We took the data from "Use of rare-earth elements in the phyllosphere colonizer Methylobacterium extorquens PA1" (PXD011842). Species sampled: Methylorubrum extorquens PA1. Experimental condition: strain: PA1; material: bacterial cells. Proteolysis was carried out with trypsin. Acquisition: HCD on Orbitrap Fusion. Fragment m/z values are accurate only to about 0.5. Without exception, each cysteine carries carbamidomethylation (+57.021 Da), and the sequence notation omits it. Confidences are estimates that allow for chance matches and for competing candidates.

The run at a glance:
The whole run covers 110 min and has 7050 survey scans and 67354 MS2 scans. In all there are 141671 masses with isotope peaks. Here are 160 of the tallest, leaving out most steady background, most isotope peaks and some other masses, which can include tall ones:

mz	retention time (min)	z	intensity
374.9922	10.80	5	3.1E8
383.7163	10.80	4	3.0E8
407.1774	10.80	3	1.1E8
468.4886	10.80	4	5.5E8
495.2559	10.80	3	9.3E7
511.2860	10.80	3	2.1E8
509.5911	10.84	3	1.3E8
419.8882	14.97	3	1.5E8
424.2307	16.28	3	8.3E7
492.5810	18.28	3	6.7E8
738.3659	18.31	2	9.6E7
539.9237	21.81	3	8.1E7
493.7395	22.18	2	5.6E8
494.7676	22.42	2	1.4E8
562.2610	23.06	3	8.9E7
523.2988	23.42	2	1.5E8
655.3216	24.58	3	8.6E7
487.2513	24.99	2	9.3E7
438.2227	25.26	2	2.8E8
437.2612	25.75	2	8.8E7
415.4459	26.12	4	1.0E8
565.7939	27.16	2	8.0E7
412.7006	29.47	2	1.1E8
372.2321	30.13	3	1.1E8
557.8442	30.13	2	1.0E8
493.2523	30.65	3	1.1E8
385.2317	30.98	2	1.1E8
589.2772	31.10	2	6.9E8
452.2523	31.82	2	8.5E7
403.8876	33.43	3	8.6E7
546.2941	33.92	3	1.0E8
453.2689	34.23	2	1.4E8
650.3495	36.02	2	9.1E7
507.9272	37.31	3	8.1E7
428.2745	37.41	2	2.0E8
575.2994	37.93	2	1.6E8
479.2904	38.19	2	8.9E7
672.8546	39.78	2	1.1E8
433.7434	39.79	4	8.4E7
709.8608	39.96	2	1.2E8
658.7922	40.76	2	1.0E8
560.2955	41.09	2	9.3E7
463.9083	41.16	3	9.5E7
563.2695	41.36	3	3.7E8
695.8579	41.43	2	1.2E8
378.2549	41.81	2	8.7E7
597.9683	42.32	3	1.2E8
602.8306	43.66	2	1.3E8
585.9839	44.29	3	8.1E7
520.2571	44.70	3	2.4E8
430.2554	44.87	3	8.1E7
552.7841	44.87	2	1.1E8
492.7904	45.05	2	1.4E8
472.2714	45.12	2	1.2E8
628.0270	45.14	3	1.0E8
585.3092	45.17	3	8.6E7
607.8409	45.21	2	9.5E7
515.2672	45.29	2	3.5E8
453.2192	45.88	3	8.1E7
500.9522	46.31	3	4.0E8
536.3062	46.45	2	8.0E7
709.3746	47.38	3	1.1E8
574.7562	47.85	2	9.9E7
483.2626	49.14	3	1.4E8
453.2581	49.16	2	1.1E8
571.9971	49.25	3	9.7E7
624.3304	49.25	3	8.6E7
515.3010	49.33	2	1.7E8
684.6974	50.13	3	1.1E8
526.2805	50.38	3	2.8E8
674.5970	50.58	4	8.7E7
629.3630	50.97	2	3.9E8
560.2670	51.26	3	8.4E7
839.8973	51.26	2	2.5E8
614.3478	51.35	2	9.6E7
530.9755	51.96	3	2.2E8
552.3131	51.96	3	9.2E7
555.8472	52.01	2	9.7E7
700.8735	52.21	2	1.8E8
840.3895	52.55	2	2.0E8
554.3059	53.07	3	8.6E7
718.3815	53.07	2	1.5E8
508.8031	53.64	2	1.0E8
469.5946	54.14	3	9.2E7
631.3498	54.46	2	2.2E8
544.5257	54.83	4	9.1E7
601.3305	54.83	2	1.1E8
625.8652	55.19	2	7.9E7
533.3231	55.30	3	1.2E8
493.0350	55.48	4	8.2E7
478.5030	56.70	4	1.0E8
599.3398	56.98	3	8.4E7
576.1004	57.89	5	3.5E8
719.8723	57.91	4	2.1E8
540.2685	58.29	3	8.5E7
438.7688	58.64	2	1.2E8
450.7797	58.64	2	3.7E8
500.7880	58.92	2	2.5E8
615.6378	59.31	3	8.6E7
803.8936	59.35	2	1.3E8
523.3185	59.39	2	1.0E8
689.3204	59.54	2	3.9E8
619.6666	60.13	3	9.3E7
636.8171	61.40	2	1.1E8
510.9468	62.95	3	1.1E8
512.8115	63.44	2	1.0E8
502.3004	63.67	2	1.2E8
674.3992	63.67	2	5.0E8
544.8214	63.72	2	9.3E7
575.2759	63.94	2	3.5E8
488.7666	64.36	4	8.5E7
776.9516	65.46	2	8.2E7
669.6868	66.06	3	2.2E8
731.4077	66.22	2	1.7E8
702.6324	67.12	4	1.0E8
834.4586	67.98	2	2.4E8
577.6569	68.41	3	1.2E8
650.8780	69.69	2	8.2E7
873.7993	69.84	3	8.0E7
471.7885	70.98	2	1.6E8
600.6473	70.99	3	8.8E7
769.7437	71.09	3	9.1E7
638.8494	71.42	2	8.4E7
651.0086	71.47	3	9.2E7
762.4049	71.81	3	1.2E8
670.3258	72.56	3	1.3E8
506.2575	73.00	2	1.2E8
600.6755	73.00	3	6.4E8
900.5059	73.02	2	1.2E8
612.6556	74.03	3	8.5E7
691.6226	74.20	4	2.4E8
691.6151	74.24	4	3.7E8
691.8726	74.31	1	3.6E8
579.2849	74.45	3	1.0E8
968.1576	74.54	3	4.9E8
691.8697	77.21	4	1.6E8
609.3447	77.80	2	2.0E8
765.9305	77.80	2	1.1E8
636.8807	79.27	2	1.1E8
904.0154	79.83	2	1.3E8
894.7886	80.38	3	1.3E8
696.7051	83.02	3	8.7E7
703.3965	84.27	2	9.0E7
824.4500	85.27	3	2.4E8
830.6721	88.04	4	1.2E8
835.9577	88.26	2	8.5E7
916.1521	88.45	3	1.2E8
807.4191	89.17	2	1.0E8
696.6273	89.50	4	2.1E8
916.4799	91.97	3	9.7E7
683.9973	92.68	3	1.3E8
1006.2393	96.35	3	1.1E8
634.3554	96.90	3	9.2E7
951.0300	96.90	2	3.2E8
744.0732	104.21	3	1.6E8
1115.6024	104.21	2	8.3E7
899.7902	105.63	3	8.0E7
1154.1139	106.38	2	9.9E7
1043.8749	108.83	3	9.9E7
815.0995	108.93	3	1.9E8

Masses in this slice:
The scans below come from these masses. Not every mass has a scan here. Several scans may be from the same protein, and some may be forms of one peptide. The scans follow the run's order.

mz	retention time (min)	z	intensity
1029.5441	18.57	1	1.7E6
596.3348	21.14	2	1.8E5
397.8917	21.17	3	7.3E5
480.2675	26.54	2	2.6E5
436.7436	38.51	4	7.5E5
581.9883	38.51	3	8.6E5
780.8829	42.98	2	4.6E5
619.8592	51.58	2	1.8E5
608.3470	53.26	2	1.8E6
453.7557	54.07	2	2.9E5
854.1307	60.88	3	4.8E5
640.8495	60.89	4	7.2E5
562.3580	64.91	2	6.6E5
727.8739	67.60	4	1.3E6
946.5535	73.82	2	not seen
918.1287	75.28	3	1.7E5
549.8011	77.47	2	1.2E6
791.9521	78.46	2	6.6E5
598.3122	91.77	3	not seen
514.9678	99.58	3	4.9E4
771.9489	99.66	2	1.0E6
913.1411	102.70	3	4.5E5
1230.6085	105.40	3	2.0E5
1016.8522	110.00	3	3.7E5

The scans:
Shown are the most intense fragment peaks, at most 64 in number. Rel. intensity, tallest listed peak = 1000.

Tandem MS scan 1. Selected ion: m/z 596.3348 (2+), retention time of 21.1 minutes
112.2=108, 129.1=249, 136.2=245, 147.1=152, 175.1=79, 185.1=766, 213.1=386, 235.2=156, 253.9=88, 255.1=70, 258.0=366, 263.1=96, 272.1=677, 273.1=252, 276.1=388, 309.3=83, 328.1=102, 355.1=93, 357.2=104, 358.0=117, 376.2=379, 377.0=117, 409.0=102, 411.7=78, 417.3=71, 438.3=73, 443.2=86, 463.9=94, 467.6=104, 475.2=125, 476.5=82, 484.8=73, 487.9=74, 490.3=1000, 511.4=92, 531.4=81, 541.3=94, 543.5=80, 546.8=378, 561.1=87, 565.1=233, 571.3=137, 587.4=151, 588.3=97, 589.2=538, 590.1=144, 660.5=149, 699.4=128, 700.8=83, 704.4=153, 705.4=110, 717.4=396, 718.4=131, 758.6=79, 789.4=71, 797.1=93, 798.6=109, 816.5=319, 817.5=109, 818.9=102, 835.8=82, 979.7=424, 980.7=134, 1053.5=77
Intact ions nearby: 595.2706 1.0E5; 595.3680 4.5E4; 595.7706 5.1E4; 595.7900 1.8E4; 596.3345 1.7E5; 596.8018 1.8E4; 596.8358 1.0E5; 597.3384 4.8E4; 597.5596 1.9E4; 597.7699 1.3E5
Proposed peptides:
1) VIYVKPTDEK (99%)
From: Diaminopimelate decarboxylase (lysA, A0A1S1NZ40, Methylorubrum extorquens)
Annotated peaks: 147.1 [y1], 276.1 [y2], 589.2 [y5], 717.4 [y6], 816.5 [y7], 979.7 [y8], 490.3 [y8^2], 546.8 [y9^2], 213.1 [b2], 376.2 [b3], 129.1 [y1-H2O], 571.3 [y5-H2O], 699.4 [y6-H2O], 185.1 [a2], 475.2 [b4 or y4-NH3], 587.4 [precursor-H2O^2], 136.2 [Y immonium], 590.1 [y5 13C], 718.4 [y6 13C], 817.5 [y7 13C], 980.7 [y8 13C]

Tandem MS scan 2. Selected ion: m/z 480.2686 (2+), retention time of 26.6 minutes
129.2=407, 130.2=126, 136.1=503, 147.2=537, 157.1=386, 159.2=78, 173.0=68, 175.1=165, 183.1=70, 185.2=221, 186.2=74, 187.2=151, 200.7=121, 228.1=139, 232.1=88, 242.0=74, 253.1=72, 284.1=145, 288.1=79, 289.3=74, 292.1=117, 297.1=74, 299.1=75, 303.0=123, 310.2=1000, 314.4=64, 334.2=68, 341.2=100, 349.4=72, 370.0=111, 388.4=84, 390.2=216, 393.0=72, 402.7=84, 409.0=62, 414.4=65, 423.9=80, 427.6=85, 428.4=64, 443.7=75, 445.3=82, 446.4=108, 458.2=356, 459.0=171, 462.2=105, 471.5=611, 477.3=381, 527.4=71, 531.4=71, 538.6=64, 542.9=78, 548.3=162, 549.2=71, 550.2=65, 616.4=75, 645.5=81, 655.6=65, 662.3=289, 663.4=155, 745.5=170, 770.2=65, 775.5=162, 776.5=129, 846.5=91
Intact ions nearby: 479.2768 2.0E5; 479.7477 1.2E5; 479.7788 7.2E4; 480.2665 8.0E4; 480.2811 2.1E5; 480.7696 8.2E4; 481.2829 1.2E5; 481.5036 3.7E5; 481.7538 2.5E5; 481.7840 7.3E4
Proposed peptides:
1) LALNASASGR (99%)
From: ATPase (KEC54_12250, A0AAX3WL58, Methylorubrum extorquens)
Annotated peaks: 175.1 [y1], 232.1 [y2], 390.2 [y4], 477.3 [y5], 548.3 [y6], 662.3 [y7], 775.5 [y8], 388.4 [y8^2], 846.5 [y9], 423.9 [y9^2], 185.2 [b2], 531.4 [y6-NH3], 157.1 [a2 or y1-H2O], 471.5 [precursor-H2O^2], 549.2 [y6 13C], 663.4 [y7 13C]

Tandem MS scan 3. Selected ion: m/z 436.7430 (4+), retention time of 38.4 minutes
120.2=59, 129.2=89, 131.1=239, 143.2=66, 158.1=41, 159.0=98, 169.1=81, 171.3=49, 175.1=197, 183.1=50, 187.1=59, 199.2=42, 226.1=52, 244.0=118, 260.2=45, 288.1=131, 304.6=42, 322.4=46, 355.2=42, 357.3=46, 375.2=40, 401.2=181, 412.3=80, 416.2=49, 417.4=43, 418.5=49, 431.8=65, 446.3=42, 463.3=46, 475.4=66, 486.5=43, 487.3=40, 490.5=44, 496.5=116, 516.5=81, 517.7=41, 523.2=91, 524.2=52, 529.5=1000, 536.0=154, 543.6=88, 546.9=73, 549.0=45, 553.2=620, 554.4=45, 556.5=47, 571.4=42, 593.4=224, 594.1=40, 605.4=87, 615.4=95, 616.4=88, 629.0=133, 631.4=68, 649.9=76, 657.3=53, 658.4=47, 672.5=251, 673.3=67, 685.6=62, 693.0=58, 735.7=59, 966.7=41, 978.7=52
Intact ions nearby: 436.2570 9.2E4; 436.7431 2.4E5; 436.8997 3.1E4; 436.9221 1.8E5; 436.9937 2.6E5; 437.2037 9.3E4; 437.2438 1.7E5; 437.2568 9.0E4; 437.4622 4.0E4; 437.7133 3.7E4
Proposed peptides:
1) SAVVRPRPSYDDLIR (99%)
From: Diaminopimelate decarboxylase (lysA, A0A1S1NZ40, Methylorubrum extorquens)
Annotated peaks: 175.1 [y1], 288.1 [y2], 401.2 [y3], 631.4 [y5], 496.5 [y12^3], 529.5 [y13^3], 553.2 [y14^3], 159.0 [b2], 357.3 [b4], 672.5 [b12^2], 158.1 [y1-NH3], 593.4 [b6-NH3], 131.1 [a2]

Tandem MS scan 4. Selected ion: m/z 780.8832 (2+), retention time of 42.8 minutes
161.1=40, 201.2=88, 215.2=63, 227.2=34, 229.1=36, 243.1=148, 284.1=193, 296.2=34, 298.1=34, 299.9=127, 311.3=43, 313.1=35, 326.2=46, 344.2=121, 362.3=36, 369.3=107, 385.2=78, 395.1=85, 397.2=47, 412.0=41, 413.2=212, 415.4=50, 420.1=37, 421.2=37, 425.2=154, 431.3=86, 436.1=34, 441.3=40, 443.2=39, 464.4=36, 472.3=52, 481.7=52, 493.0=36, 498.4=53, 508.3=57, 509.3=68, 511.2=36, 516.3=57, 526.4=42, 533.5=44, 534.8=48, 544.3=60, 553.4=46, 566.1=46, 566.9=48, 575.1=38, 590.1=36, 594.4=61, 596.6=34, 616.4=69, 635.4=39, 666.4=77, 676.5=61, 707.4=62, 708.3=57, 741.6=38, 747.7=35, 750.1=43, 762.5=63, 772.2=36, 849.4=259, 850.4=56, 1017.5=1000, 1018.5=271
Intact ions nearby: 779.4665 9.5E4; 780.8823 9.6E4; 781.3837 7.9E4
Proposed peptides:
1) LETSLPAPSASACEK (99%)
From: Uncharacterized protein (KEC54_23995, A0AAX3WF12, Methylorubrum extorquens)
Annotated peaks: 594.4 [y5], 849.4 [y8], 425.2 [y8^2], 1017.5 [y10], 509.3 [y10^2], 243.1 [b2], 344.2 [b3], 431.3 [b4], 544.3 [b5], 326.2 [b3-H2O], 413.2 [b4-H2O], 526.4 [b5-H2O], 215.2 [a2], 516.3 [a5], 850.4 [y8 13C], 1018.5 [y10 13C]

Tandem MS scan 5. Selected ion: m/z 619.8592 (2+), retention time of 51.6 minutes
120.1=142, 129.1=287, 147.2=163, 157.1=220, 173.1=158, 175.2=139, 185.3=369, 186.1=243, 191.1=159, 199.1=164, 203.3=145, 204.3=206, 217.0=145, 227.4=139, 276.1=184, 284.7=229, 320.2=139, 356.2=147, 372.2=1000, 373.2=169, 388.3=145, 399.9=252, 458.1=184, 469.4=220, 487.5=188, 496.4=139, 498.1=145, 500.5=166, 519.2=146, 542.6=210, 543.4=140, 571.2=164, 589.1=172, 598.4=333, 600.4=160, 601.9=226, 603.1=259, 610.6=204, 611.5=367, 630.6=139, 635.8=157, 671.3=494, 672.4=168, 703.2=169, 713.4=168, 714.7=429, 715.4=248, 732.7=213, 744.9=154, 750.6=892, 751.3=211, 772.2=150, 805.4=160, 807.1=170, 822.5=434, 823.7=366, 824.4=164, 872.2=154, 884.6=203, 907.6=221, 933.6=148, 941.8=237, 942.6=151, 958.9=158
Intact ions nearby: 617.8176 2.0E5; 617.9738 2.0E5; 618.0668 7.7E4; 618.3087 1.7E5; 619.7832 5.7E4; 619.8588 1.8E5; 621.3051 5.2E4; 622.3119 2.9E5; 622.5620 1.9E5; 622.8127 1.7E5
Proposed peptides:
1) LALGNVEAVPAGK (99%)
From: Molybdate ABC transporter substrate-binding protein (modA, A0AAX3WEB8, Methylorubrum extorquens)
Annotated peaks: 147.2 [y1], 204.3 [y2], 372.2 [y4], 542.6 [y6], 671.3 [y7], 884.6 [y9], 941.8 [y10], 185.3 [b2], 469.4 [b5], 750.6 [b8-H2O], 373.2 [y4 13C], 672.4 [y7 13C], 942.6 [y10 13C]

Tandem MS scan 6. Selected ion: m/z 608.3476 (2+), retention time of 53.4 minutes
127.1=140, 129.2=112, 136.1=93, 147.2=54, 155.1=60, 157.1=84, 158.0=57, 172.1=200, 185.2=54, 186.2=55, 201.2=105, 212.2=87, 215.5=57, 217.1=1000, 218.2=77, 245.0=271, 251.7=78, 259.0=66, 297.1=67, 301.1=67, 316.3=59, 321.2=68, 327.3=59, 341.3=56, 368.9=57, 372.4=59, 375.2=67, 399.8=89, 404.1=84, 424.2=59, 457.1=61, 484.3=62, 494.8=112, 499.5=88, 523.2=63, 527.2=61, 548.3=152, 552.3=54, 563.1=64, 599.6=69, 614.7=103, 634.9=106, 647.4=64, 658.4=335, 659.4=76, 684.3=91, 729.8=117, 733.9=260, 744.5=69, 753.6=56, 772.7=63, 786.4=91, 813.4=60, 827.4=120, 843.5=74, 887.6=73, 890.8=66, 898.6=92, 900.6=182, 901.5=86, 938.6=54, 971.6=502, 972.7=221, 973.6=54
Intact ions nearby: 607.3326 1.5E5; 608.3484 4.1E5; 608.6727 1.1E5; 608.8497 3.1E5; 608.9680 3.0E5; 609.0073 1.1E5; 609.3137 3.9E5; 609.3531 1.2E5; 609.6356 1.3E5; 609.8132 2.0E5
Proposed peptides:
1) MIAGNAGILVTR (99%)
From: Diaminopimelate decarboxylase (lysA, A0A1S1NZ40, Methylorubrum extorquens)
Annotated peaks: 375.2 [y3], 658.4 [y6], 843.5 [y8], 900.6 [y9], 971.6 [y10], 245.0 [b2], 316.3 [b3], 157.1 [y1-H2O], 217.1 [a2], 599.6 [precursor-H2O^2], 659.4 [y6 13C], 901.5 [y9 13C], 972.7 [y10 13C]

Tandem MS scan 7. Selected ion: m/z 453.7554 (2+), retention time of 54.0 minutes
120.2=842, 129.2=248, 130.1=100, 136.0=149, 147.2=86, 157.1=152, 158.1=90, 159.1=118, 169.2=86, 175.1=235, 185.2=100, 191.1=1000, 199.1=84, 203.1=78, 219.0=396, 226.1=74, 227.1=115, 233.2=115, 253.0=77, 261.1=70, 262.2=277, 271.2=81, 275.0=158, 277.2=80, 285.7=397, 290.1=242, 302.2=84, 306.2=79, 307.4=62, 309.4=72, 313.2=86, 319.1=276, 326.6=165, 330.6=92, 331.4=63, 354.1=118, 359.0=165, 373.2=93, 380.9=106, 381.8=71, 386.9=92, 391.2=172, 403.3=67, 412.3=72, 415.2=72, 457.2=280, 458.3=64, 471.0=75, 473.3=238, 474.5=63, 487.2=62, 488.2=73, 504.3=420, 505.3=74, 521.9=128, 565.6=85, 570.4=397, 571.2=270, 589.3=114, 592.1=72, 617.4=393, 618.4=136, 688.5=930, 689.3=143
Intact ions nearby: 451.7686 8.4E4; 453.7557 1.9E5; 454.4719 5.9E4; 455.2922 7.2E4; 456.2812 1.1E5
Proposed peptides:
1) AFALLESR (99%)
From: ATPase (KEC54_12250, A0AAX3WL58, Methylorubrum extorquens)
Annotated peaks: 175.1 [y1], 391.2 [y3], 504.3 [y4], 617.4 [y5], 309.4 [y5^2], 688.5 [y6], 219.0 [b2], 290.1 [b3], 403.3 [b4], 157.1 [y1-H2O], 373.2 [y3-H2O], 191.1 [a2], 262.2 [y2 or a3], 120.2 [F immonium], 505.3 [y4 13C], 618.4 [y5 13C], 689.3 [y6 13C]

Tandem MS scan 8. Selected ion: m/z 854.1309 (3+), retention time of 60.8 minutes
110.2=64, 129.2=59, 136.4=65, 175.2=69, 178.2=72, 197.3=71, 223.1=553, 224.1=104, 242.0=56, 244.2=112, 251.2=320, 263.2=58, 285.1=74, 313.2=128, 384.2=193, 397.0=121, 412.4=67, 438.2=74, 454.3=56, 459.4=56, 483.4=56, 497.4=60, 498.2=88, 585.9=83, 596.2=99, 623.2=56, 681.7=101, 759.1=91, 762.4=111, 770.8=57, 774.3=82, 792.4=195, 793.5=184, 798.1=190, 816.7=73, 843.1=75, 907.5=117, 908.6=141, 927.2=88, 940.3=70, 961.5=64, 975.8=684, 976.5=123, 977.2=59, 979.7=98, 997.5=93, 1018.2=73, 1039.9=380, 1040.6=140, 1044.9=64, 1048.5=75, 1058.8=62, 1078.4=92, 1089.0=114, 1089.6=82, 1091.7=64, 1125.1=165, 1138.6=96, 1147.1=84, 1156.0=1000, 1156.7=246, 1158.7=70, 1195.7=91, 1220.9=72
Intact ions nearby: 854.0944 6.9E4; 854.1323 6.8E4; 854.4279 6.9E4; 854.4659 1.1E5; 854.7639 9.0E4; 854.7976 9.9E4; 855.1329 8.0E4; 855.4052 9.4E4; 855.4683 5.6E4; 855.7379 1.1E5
Proposed peptides:
1) AVAAAVKPGDVVYVEAIDPAKGTYR (99%)
From: Penicillin-binding protein 1A (Mchl_3955, B7KYL5, Methylorubrum extorquens)
Annotated peaks: 175.2 [y1], 792.4 [y7], 397.0 [y7^2], 907.5 [y8], 454.3 [y8^2], 1091.7 [y10], 927.2 [y17^2], 975.8 [y18^2], 1039.9 [y19^2], 1089.0 [y20^2], 1195.7 [y23^2], 242.0 [b3], 313.2 [b4], 384.2 [b5], 483.4 [b6], 979.7 [b11], 1078.4 [b12], 770.8 [b16^2], 961.5 [b11-H2O]

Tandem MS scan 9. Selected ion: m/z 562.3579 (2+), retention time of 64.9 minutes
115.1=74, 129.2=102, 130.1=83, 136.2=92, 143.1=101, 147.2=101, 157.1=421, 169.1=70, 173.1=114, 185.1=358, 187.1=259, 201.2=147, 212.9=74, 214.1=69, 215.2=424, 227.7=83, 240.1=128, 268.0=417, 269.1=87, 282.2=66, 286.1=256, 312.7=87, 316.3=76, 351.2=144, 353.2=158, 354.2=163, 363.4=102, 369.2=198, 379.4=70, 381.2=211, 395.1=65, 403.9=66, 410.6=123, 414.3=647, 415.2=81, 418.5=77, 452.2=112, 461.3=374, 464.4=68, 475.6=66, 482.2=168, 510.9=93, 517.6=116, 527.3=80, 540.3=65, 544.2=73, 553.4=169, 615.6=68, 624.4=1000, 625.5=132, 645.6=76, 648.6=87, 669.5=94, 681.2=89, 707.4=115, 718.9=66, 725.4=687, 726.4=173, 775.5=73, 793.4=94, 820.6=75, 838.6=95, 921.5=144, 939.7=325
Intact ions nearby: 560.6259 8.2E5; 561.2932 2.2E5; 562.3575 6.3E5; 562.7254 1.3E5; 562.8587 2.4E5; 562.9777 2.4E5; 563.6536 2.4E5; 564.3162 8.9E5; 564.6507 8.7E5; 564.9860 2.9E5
Proposed peptides:
1) ALTLTPLPAVK (99%)
From: Uracil-DNA glycosylase (ung, B7KUA9, Methylorubrum extorquens)
Annotated peaks: 147.2 [y1], 414.3 [y4], 527.3 [y5], 624.4 [y6], 312.7 [y6^2], 725.4 [y7], 363.4 [y7^2], 838.6 [y8], 939.7 [y9], 185.1 [b2], 286.1 [b3], 129.2 [y1-H2O], 707.4 [y7-H2O], 820.6 [y8-H2O], 921.5 [y9-H2O], 381.2 [b4-H2O], 482.2 [b5-H2O], 157.1 [a2], 553.4 [precursor-H2O^2], 415.2 [y4 13C], 625.5 [y6 13C], 726.4 [y7 13C]

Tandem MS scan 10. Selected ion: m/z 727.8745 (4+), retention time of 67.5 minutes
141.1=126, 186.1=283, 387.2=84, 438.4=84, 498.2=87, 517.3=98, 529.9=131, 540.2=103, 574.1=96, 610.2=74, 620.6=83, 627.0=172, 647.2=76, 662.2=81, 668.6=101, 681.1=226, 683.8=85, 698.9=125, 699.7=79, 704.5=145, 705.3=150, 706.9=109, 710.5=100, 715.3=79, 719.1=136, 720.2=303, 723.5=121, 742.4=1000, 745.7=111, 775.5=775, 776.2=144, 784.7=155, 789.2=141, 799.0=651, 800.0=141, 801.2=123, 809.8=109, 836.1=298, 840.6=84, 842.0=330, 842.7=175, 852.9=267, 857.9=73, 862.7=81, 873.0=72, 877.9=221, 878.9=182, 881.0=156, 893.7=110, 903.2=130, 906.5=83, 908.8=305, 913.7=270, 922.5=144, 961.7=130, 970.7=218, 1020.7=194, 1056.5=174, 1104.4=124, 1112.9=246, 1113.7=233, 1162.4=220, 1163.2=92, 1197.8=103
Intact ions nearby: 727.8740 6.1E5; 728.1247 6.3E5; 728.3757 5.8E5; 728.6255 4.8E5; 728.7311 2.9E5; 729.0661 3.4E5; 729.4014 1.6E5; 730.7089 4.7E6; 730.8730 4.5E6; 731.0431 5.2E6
Proposed peptides:
1) ANSNQAVLATLAHQGAGMDIVSEGELRR (99%)
From: Diaminopimelate decarboxylase (lysA, A0A1S1NZ40, Methylorubrum extorquens)
Annotated peaks: 529.9 [y9^2], 745.7 [y14^2], 809.8 [y15^2], 540.2 [y15^3], 877.9 [y16^2], 913.7 [y17^2], 647.2 [y18^3], 1020.7 [y19^2], 1056.5 [y20^2], 704.5 [y20^3], 1112.9 [y21^2], 1162.4 [y22^2], 775.5 [y22^3], 1197.8 [y23^2], 799.0 [y23^3], 908.8 [y26^3], 186.1 [b2], 387.2 [b4], 710.5 [b14^2], 498.2 [b5-NH3], 742.4 [y21^3 or y6-NH3], 723.5 [precursor-H2O^4]

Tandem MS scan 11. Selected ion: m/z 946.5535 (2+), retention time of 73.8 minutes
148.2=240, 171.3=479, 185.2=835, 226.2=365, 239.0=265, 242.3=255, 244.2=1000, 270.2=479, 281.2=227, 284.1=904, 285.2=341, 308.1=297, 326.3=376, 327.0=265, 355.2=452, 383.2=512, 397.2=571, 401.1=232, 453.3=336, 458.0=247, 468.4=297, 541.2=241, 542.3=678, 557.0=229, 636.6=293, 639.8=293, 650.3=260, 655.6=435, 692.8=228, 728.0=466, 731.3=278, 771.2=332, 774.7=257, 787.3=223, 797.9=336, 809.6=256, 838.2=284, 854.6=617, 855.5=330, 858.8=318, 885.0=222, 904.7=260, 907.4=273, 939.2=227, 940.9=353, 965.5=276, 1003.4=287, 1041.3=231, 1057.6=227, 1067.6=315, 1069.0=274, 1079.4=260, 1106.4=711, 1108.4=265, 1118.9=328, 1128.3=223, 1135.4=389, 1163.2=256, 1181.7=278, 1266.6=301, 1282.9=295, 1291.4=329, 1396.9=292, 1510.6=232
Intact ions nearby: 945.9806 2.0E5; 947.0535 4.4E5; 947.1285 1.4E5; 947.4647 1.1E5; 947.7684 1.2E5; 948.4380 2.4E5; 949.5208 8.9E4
Proposed peptides:
1) LAVVLNTNGGVAQIGLQPK (99%)
From: Penicillin-binding protein 1A (Mchl_3955, B7KYL5, Methylorubrum extorquens)
Annotated peaks: 244.2 [y2], 542.3 [y5], 655.6 [y6], 1067.6 [y11], 1181.7 [y12], 1282.9 [y13], 1396.9 [y14], 185.2 [b2], 284.1 [b3], 383.2 [b4], 226.2 [y2-H2O], 355.2 [a4 or y3-NH3], 854.6 [y8 or y17^2]

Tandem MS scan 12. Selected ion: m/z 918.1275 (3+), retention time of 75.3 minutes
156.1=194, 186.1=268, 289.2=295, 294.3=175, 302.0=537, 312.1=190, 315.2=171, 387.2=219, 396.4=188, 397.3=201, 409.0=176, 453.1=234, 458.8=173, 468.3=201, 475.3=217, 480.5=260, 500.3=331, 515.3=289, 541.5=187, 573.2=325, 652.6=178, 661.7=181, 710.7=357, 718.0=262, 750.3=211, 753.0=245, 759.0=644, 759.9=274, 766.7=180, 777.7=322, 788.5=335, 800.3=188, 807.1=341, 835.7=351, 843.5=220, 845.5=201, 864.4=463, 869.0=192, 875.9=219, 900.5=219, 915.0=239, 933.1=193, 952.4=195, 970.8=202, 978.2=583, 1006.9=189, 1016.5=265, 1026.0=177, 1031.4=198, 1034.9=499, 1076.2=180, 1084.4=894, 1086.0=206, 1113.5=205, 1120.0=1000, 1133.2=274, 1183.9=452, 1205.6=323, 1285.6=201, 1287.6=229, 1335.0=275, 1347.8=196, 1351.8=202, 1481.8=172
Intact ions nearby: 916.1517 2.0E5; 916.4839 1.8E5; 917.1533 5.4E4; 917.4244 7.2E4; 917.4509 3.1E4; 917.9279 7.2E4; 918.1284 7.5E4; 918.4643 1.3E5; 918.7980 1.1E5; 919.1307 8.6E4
Relative to scan 10, this peptide measures about 156.11 Da lighter. Recurring here: scan 10's b2, b4 and b14^2. Moved by the same mass, divided by the ion's charge: scan 10's y16^2 to 800.3 (y15^2 here), y17^2 to 835.7 (y16^2 here), y20^2 to 978.2 (y19^2 here), y20^3 to 652.6 (y19^3 here), y21^2 to 1034.9 (y20^2 here).
Proposed peptides:
1) ANSNQAVLATLAHQGAGMDIVSEGELR (99%)
From: Diaminopimelate decarboxylase (lysA, A0A1S1NZ40, Methylorubrum extorquens)
Annotated peaks: 302.0 [y5^2], 1205.6 [y11], 800.3 [y15^2], 835.7 [y16^2], 978.2 [y19^2], 652.6 [y19^3], 1034.9 [y20^2], 1084.4 [y21^2], 1120.0 [y22^2], 1183.9 [y23^2], 186.1 [b2], 387.2 [b4], 515.3 [b5], 710.7 [b14^2]

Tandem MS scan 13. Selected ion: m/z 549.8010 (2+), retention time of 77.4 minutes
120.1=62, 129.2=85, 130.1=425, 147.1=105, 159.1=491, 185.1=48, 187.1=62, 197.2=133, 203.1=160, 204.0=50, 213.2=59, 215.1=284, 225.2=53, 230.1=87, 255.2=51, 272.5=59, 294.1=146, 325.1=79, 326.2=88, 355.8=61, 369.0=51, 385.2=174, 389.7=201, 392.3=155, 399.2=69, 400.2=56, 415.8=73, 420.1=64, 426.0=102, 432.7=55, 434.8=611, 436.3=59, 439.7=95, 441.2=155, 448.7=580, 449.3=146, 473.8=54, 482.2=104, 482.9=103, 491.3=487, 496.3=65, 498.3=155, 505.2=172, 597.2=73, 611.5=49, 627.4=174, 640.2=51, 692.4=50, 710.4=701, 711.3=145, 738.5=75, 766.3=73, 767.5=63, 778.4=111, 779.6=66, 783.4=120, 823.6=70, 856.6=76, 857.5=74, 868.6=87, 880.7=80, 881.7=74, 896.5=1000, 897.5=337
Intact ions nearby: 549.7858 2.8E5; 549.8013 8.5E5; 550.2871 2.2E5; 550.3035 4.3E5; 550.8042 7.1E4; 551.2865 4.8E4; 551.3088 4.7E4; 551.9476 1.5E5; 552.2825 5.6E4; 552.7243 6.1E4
Proposed peptides:
1) LDRLPDWLA (80%)
2) something else (20%)
From: Diaminopimelate decarboxylase (lysA, A0A1S1NZ40, Methylorubrum extorquens), if the peptide is right
Annotated peaks: 203.1 [y2], 385.2 [b3], 498.3 [b4], 710.4 [b6], 896.5 [b7], 448.7 [b7^2], 185.1 [y2-H2O], 692.4 [b6-H2O], 159.1 [W immonium], 711.3 [b6 13C], 897.5 [b7 13C]

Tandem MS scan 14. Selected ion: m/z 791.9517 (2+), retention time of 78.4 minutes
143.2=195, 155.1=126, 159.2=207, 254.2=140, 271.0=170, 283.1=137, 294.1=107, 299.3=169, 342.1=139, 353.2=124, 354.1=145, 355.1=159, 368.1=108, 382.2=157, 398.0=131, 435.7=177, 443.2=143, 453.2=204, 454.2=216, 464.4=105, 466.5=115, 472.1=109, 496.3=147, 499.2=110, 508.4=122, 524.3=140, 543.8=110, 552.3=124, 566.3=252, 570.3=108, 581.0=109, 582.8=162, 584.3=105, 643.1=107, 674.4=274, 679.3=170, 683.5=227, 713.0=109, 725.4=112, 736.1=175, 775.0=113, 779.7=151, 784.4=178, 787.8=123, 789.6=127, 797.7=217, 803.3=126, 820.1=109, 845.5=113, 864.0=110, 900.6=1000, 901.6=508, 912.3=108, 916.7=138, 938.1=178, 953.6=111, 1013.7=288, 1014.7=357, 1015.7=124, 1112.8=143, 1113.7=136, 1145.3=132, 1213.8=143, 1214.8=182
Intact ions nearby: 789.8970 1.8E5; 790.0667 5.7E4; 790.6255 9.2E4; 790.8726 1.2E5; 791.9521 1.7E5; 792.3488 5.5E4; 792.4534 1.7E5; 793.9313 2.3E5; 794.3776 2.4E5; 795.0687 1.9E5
Proposed peptides:
1) VAAGATVLPEPAAIFR (99%)
From: Uracil-DNA glycosylase (ung, B7KUA9, Methylorubrum extorquens)
Annotated peaks: 674.4 [y6], 900.6 [y8], 1013.7 [y9], 1112.8 [y10], 1213.8 [y11], 643.1 [y12^2], 299.3 [b4], 570.3 [b7], 683.5 [b8], 552.3 [b7-H2O], 143.2 [a2], 901.6 [y8 13C]

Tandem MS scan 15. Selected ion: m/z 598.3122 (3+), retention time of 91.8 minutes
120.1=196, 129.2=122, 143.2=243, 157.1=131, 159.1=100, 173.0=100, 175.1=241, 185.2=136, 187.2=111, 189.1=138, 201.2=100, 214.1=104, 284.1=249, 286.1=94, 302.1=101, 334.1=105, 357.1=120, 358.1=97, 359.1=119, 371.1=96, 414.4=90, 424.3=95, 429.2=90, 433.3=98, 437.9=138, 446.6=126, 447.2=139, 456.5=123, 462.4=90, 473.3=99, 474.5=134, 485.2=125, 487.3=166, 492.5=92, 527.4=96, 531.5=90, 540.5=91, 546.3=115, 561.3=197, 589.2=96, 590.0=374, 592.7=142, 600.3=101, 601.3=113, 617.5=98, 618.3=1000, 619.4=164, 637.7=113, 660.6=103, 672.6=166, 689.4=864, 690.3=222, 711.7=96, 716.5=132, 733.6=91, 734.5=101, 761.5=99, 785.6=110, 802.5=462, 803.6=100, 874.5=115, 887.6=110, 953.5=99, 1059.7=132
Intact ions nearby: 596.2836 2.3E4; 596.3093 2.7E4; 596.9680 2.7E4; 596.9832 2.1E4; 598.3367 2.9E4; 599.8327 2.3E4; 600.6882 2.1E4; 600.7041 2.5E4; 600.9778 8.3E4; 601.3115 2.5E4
Proposed peptides:
1) STIFDAVGTVLAGNNASR (99%)
From: ATPase (KEC54_12250, A0AAX3WL58, Methylorubrum extorquens)
Annotated peaks: 175.1 [y1], 447.2 [y4], 561.3 [y5], 618.3 [y6], 689.4 [y7], 802.5 [y8], 1059.7 [y11], 189.1 [b2], 302.1 [b3], 734.5 [b7], 429.2 [y4-H2O], 600.3 [y6-H2O], 601.3 [y6-NH3], 874.5 [b9-H2O], 437.9 [b9-H2O^2], 120.1 [F immonium], 619.4 [y6 13C], 690.3 [y7 13C], 803.6 [y8 13C]

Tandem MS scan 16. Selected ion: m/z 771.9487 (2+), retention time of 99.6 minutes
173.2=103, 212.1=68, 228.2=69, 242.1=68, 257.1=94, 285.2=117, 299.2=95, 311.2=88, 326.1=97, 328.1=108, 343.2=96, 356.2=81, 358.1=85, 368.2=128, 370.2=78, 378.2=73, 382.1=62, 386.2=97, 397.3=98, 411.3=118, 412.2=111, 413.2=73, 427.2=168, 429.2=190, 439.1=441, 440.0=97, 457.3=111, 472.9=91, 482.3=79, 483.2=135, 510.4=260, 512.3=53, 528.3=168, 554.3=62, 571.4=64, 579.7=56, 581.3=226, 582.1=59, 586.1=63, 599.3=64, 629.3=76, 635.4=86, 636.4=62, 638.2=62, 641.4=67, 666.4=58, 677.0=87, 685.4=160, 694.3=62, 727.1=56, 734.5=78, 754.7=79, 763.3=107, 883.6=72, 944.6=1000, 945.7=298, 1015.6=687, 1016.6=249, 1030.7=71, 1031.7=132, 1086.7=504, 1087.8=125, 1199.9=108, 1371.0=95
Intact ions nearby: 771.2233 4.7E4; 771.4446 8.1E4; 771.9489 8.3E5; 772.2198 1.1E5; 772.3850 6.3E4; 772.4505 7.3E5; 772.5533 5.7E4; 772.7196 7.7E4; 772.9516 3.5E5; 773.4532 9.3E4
Proposed peptides:
1) ATGGGLAAPIVLDFLK (99%)
From: Penicillin-binding protein 1A (Mchl_3955, B7KYL5, Methylorubrum extorquens)
Annotated peaks: 635.4 [y5], 734.5 [y6], 944.6 [y8], 472.9 [y8^2], 1015.6 [y9], 1086.7 [y10], 1199.9 [y11], 1371.0 [y14], 173.2 [b2], 457.3 [b6], 528.3 [b7], 599.3 [b8], 677.0 [y14-H2O^2], 212.1 [b3-H2O], 326.1 [b5-H2O], 510.4 [b7-H2O], 581.3 [b8-H2O], 429.2 [a6], 571.4 [a8], 763.3 [precursor-H2O^2], 582.1 [b8-H2O 13C], 945.7 [y8 13C], 1016.6 [y9 13C], 1087.8 [y10 13C]

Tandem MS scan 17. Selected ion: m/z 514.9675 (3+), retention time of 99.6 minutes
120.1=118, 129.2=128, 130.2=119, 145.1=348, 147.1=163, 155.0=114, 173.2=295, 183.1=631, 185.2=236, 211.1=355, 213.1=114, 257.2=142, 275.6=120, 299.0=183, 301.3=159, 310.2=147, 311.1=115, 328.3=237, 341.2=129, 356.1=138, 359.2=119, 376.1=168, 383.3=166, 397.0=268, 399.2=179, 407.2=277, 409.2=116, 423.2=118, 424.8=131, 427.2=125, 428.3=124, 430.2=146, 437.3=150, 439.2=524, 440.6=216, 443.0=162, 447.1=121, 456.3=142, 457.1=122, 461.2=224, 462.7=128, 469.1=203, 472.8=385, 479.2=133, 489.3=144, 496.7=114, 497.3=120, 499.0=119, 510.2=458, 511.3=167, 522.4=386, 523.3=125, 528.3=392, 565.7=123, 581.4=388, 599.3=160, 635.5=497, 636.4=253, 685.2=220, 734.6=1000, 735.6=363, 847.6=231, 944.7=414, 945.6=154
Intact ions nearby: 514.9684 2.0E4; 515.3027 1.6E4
Same neutral mass as scan 16, in a different charge state and at about the same time. Shared peaks include scan 16's b2, b7, y5, y6, y8 and y8^2.
Proposed peptides:
1) ATGGGLAAPIVLDFLK (99%)
From: Penicillin-binding protein 1A (Mchl_3955, B7KYL5, Methylorubrum extorquens)
Annotated peaks: 147.1 [y1], 522.4 [y4], 635.5 [y5], 734.6 [y6], 847.6 [y7], 944.7 [y8], 472.8 [y8^2], 173.2 [b2], 528.3 [b7], 129.2 [y1-H2O], 581.4 [b8-H2O], 145.1 [a2], 120.1 [F immonium], 523.3 [y4 13C], 636.4 [y5 13C], 735.6 [y6 13C], 945.6 [y8 13C]

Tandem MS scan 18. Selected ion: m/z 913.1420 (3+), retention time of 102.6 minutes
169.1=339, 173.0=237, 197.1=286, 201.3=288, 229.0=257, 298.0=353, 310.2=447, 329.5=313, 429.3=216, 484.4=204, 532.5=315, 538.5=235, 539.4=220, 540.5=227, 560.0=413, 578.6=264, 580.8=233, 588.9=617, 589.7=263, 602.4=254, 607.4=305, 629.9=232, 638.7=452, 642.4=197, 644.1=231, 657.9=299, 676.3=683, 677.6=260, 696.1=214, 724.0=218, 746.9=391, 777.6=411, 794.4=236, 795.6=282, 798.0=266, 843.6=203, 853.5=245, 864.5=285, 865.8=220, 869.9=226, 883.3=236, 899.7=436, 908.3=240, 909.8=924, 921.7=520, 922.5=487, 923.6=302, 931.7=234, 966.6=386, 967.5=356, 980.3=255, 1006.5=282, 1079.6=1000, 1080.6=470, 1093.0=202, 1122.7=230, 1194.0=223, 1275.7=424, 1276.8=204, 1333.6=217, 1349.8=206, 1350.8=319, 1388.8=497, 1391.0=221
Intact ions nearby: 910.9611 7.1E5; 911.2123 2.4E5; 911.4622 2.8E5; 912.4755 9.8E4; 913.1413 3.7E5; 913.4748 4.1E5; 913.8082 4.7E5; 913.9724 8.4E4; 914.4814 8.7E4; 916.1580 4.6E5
Proposed peptides:
1) RFGVYDDLLPVLPMSLGAGETTVMR (90%)
From: Penicillin-binding protein 1A (Mchl_3955, B7KYL5, Methylorubrum extorquens)
Annotated peaks: 607.4 [y5], 864.5 [y8], 1349.8 [y13], 853.5 [b7], 966.6 [b8], 1079.6 [b9], 540.5 [b9^2], 588.9 [b10^2], 1275.7 [b11], 638.7 [b11^2], 1388.8 [b12], 843.6 [b15-H2O^2], 1080.6 [b9 13C], 1276.8 [b11 13C]

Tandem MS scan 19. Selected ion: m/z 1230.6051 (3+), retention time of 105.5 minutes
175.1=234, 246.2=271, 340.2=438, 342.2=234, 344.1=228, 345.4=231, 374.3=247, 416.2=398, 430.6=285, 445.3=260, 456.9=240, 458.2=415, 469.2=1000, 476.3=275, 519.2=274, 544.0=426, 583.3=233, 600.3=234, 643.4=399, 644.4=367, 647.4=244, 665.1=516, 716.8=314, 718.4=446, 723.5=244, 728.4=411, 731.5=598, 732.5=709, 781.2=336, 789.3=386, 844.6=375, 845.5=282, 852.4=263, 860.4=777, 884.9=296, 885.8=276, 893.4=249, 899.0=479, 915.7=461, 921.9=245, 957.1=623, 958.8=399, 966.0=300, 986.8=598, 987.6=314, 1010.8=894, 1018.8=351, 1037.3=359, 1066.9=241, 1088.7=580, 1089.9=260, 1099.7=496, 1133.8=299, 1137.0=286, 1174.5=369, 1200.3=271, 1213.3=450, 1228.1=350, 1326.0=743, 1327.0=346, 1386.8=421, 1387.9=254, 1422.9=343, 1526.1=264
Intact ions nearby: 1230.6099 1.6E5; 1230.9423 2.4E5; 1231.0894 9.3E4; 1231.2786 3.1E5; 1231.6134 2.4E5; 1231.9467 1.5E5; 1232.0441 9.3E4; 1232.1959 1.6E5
Proposed peptides:
1) TREEMAAALDANILCFNVESEPELAALSEVAVAR (99%)
From: Diaminopimelate decarboxylase (lysA, A0A1S1NZ40, Methylorubrum extorquens)
Annotated peaks: 175.1 [y1], 246.2 [y2], 345.4 [y3], 416.2 [y4], 731.5 [y7], 844.6 [y8], 915.7 [y9], 986.8 [y10], 1099.7 [y11], 1326.0 [y13], 647.4 [b5], 718.4 [b6], 789.3 [b7], 860.4 [b8], 1088.7 [b10], 1386.8 [b13], 1010.8 [b18^2], 1200.3 [y22-H2O^2], 987.6 [y10 13C], 1327.0 [y13 13C], 1387.9 [b13 13C]

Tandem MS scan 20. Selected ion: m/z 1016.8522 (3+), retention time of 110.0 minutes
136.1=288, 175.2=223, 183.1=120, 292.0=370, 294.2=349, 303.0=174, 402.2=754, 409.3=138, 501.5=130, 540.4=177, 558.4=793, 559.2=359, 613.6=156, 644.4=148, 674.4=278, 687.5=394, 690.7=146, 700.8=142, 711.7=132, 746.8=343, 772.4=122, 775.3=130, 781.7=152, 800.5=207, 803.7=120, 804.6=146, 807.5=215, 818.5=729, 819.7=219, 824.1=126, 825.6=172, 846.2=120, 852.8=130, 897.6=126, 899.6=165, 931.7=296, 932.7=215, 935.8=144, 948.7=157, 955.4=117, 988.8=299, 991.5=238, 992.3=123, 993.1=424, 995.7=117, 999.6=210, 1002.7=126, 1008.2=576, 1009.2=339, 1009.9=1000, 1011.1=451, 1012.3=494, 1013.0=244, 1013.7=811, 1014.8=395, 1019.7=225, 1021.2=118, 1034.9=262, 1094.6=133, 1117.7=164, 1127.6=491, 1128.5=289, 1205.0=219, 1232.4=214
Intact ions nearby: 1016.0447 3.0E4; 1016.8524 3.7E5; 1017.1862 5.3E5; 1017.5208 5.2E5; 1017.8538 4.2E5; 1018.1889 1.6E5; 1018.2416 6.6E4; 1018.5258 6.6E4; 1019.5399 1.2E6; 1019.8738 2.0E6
Proposed peptides:
1) LVDQSEQVLDPLTAYQMVSIMEGVVQR (99%)
From: Penicillin-binding protein 1A (Mchl_3955, B7KYL5, Methylorubrum extorquens)
Annotated peaks: 175.2 [y1], 402.2 [y3], 501.5 [y4], 558.4 [y5], 687.5 [y6], 818.5 [y7], 931.7 [y8], 1117.7 [y10], 800.5 [b7], 899.6 [b8], 1127.6 [b10], 540.4 [y5-H2O], 746.8 [b14-H2O^2], 644.4 [a6], 136.1 [Y immonium], 559.2 [y5 13C], 819.7 [y7 13C], 932.7 [y8 13C], 1128.5 [b10 13C]

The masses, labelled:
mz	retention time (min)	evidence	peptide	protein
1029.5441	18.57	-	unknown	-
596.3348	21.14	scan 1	VIYVKPTDEK	lysA
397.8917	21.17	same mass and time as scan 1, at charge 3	VIYVKPTDEK	lysA
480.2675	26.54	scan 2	LALNASASGR	ATPase (A0AAX3WL58)
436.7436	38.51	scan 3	SAVVRPRPSYDDLIR	lysA
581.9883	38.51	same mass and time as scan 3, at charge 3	SAVVRPRPSYDDLIR	lysA
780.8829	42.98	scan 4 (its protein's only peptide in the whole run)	LETSLPAPSASACEK	Uncharacterized protein (A0AAX3WF12) (rests on one peptide)
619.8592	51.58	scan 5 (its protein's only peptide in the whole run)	LALGNVEAVPAGK	modA (rests on one peptide)
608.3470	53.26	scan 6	MIAGNAGILVTR	lysA
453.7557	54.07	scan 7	AFALLESR	ATPase (A0AAX3WL58)
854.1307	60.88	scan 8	AVAAAVKPGDVVYVEAIDPAKGTYR	Penicillin-binding protein 1A (B7KYL5)
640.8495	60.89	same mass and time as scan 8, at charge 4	AVAAAVKPGDVVYVEAIDPAKGTYR	Penicillin-binding protein 1A (B7KYL5)
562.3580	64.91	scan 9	ALTLTPLPAVK	ung
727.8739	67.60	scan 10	ANSNQAVLATLAHQGAGMDIVSEGELRR	lysA
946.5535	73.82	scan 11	LAVVLNTNGGVAQIGLQPK	Penicillin-binding protein 1A (B7KYL5)
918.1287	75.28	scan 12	ANSNQAVLATLAHQGAGMDIVSEGELR	lysA
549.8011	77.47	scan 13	LDRLPDWLA (uncertain)	lysA, if the peptide is right
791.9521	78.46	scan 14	VAAGATVLPEPAAIFR	ung
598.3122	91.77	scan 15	STIFDAVGTVLAGNNASR	ATPase (A0AAX3WL58)
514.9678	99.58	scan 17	ATGGGLAAPIVLDFLK	Penicillin-binding protein 1A (B7KYL5)
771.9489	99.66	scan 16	ATGGGLAAPIVLDFLK	Penicillin-binding protein 1A (B7KYL5)
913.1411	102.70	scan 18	RFGVYDDLLPVLPMSLGAGETTVMR	Penicillin-binding protein 1A (B7KYL5)
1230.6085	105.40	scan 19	TREEMAAALDANILCFNVESEPELAALSEVAVAR	lysA
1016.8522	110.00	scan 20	LVDQSEQVLDPLTAYQMVSIMEGVVQR	Penicillin-binding protein 1A (B7KYL5)

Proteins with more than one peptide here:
- Scans 1, 3, 6, 10, 12 and 19: 6 peptides of Diaminopimelate decarboxylase (lysA, A0A1S1NZ40, Methylorubrum extorquens). These scans cover residues 61-88, 107-140, 279-300 and 399-413 of its 422 residues. Scan 13 may belong here too.
- Scans 2, 7 and 15: 3 peptides of ATPase (KEC54_12250, A0AAX3WL58, Methylorubrum extorquens). These scans cover residues 37-64 and 529-536 of its 1159 residues.
- Scans 8, 11, 16, 17, 18 and 20: 5 peptides of Penicillin-binding protein 1A (Mchl_3955, B7KYL5, Methylorubrum extorquens). These scans cover residues 358-376, 403-427, 556-580, 635-661 and 714-729 of its 805 residues.
- Scans 9 and 14: 2 peptides of Uracil-DNA glycosylase (ung, B7KUA9, Methylorubrum extorquens). These scans cover residues 41-67 of its 234 residues.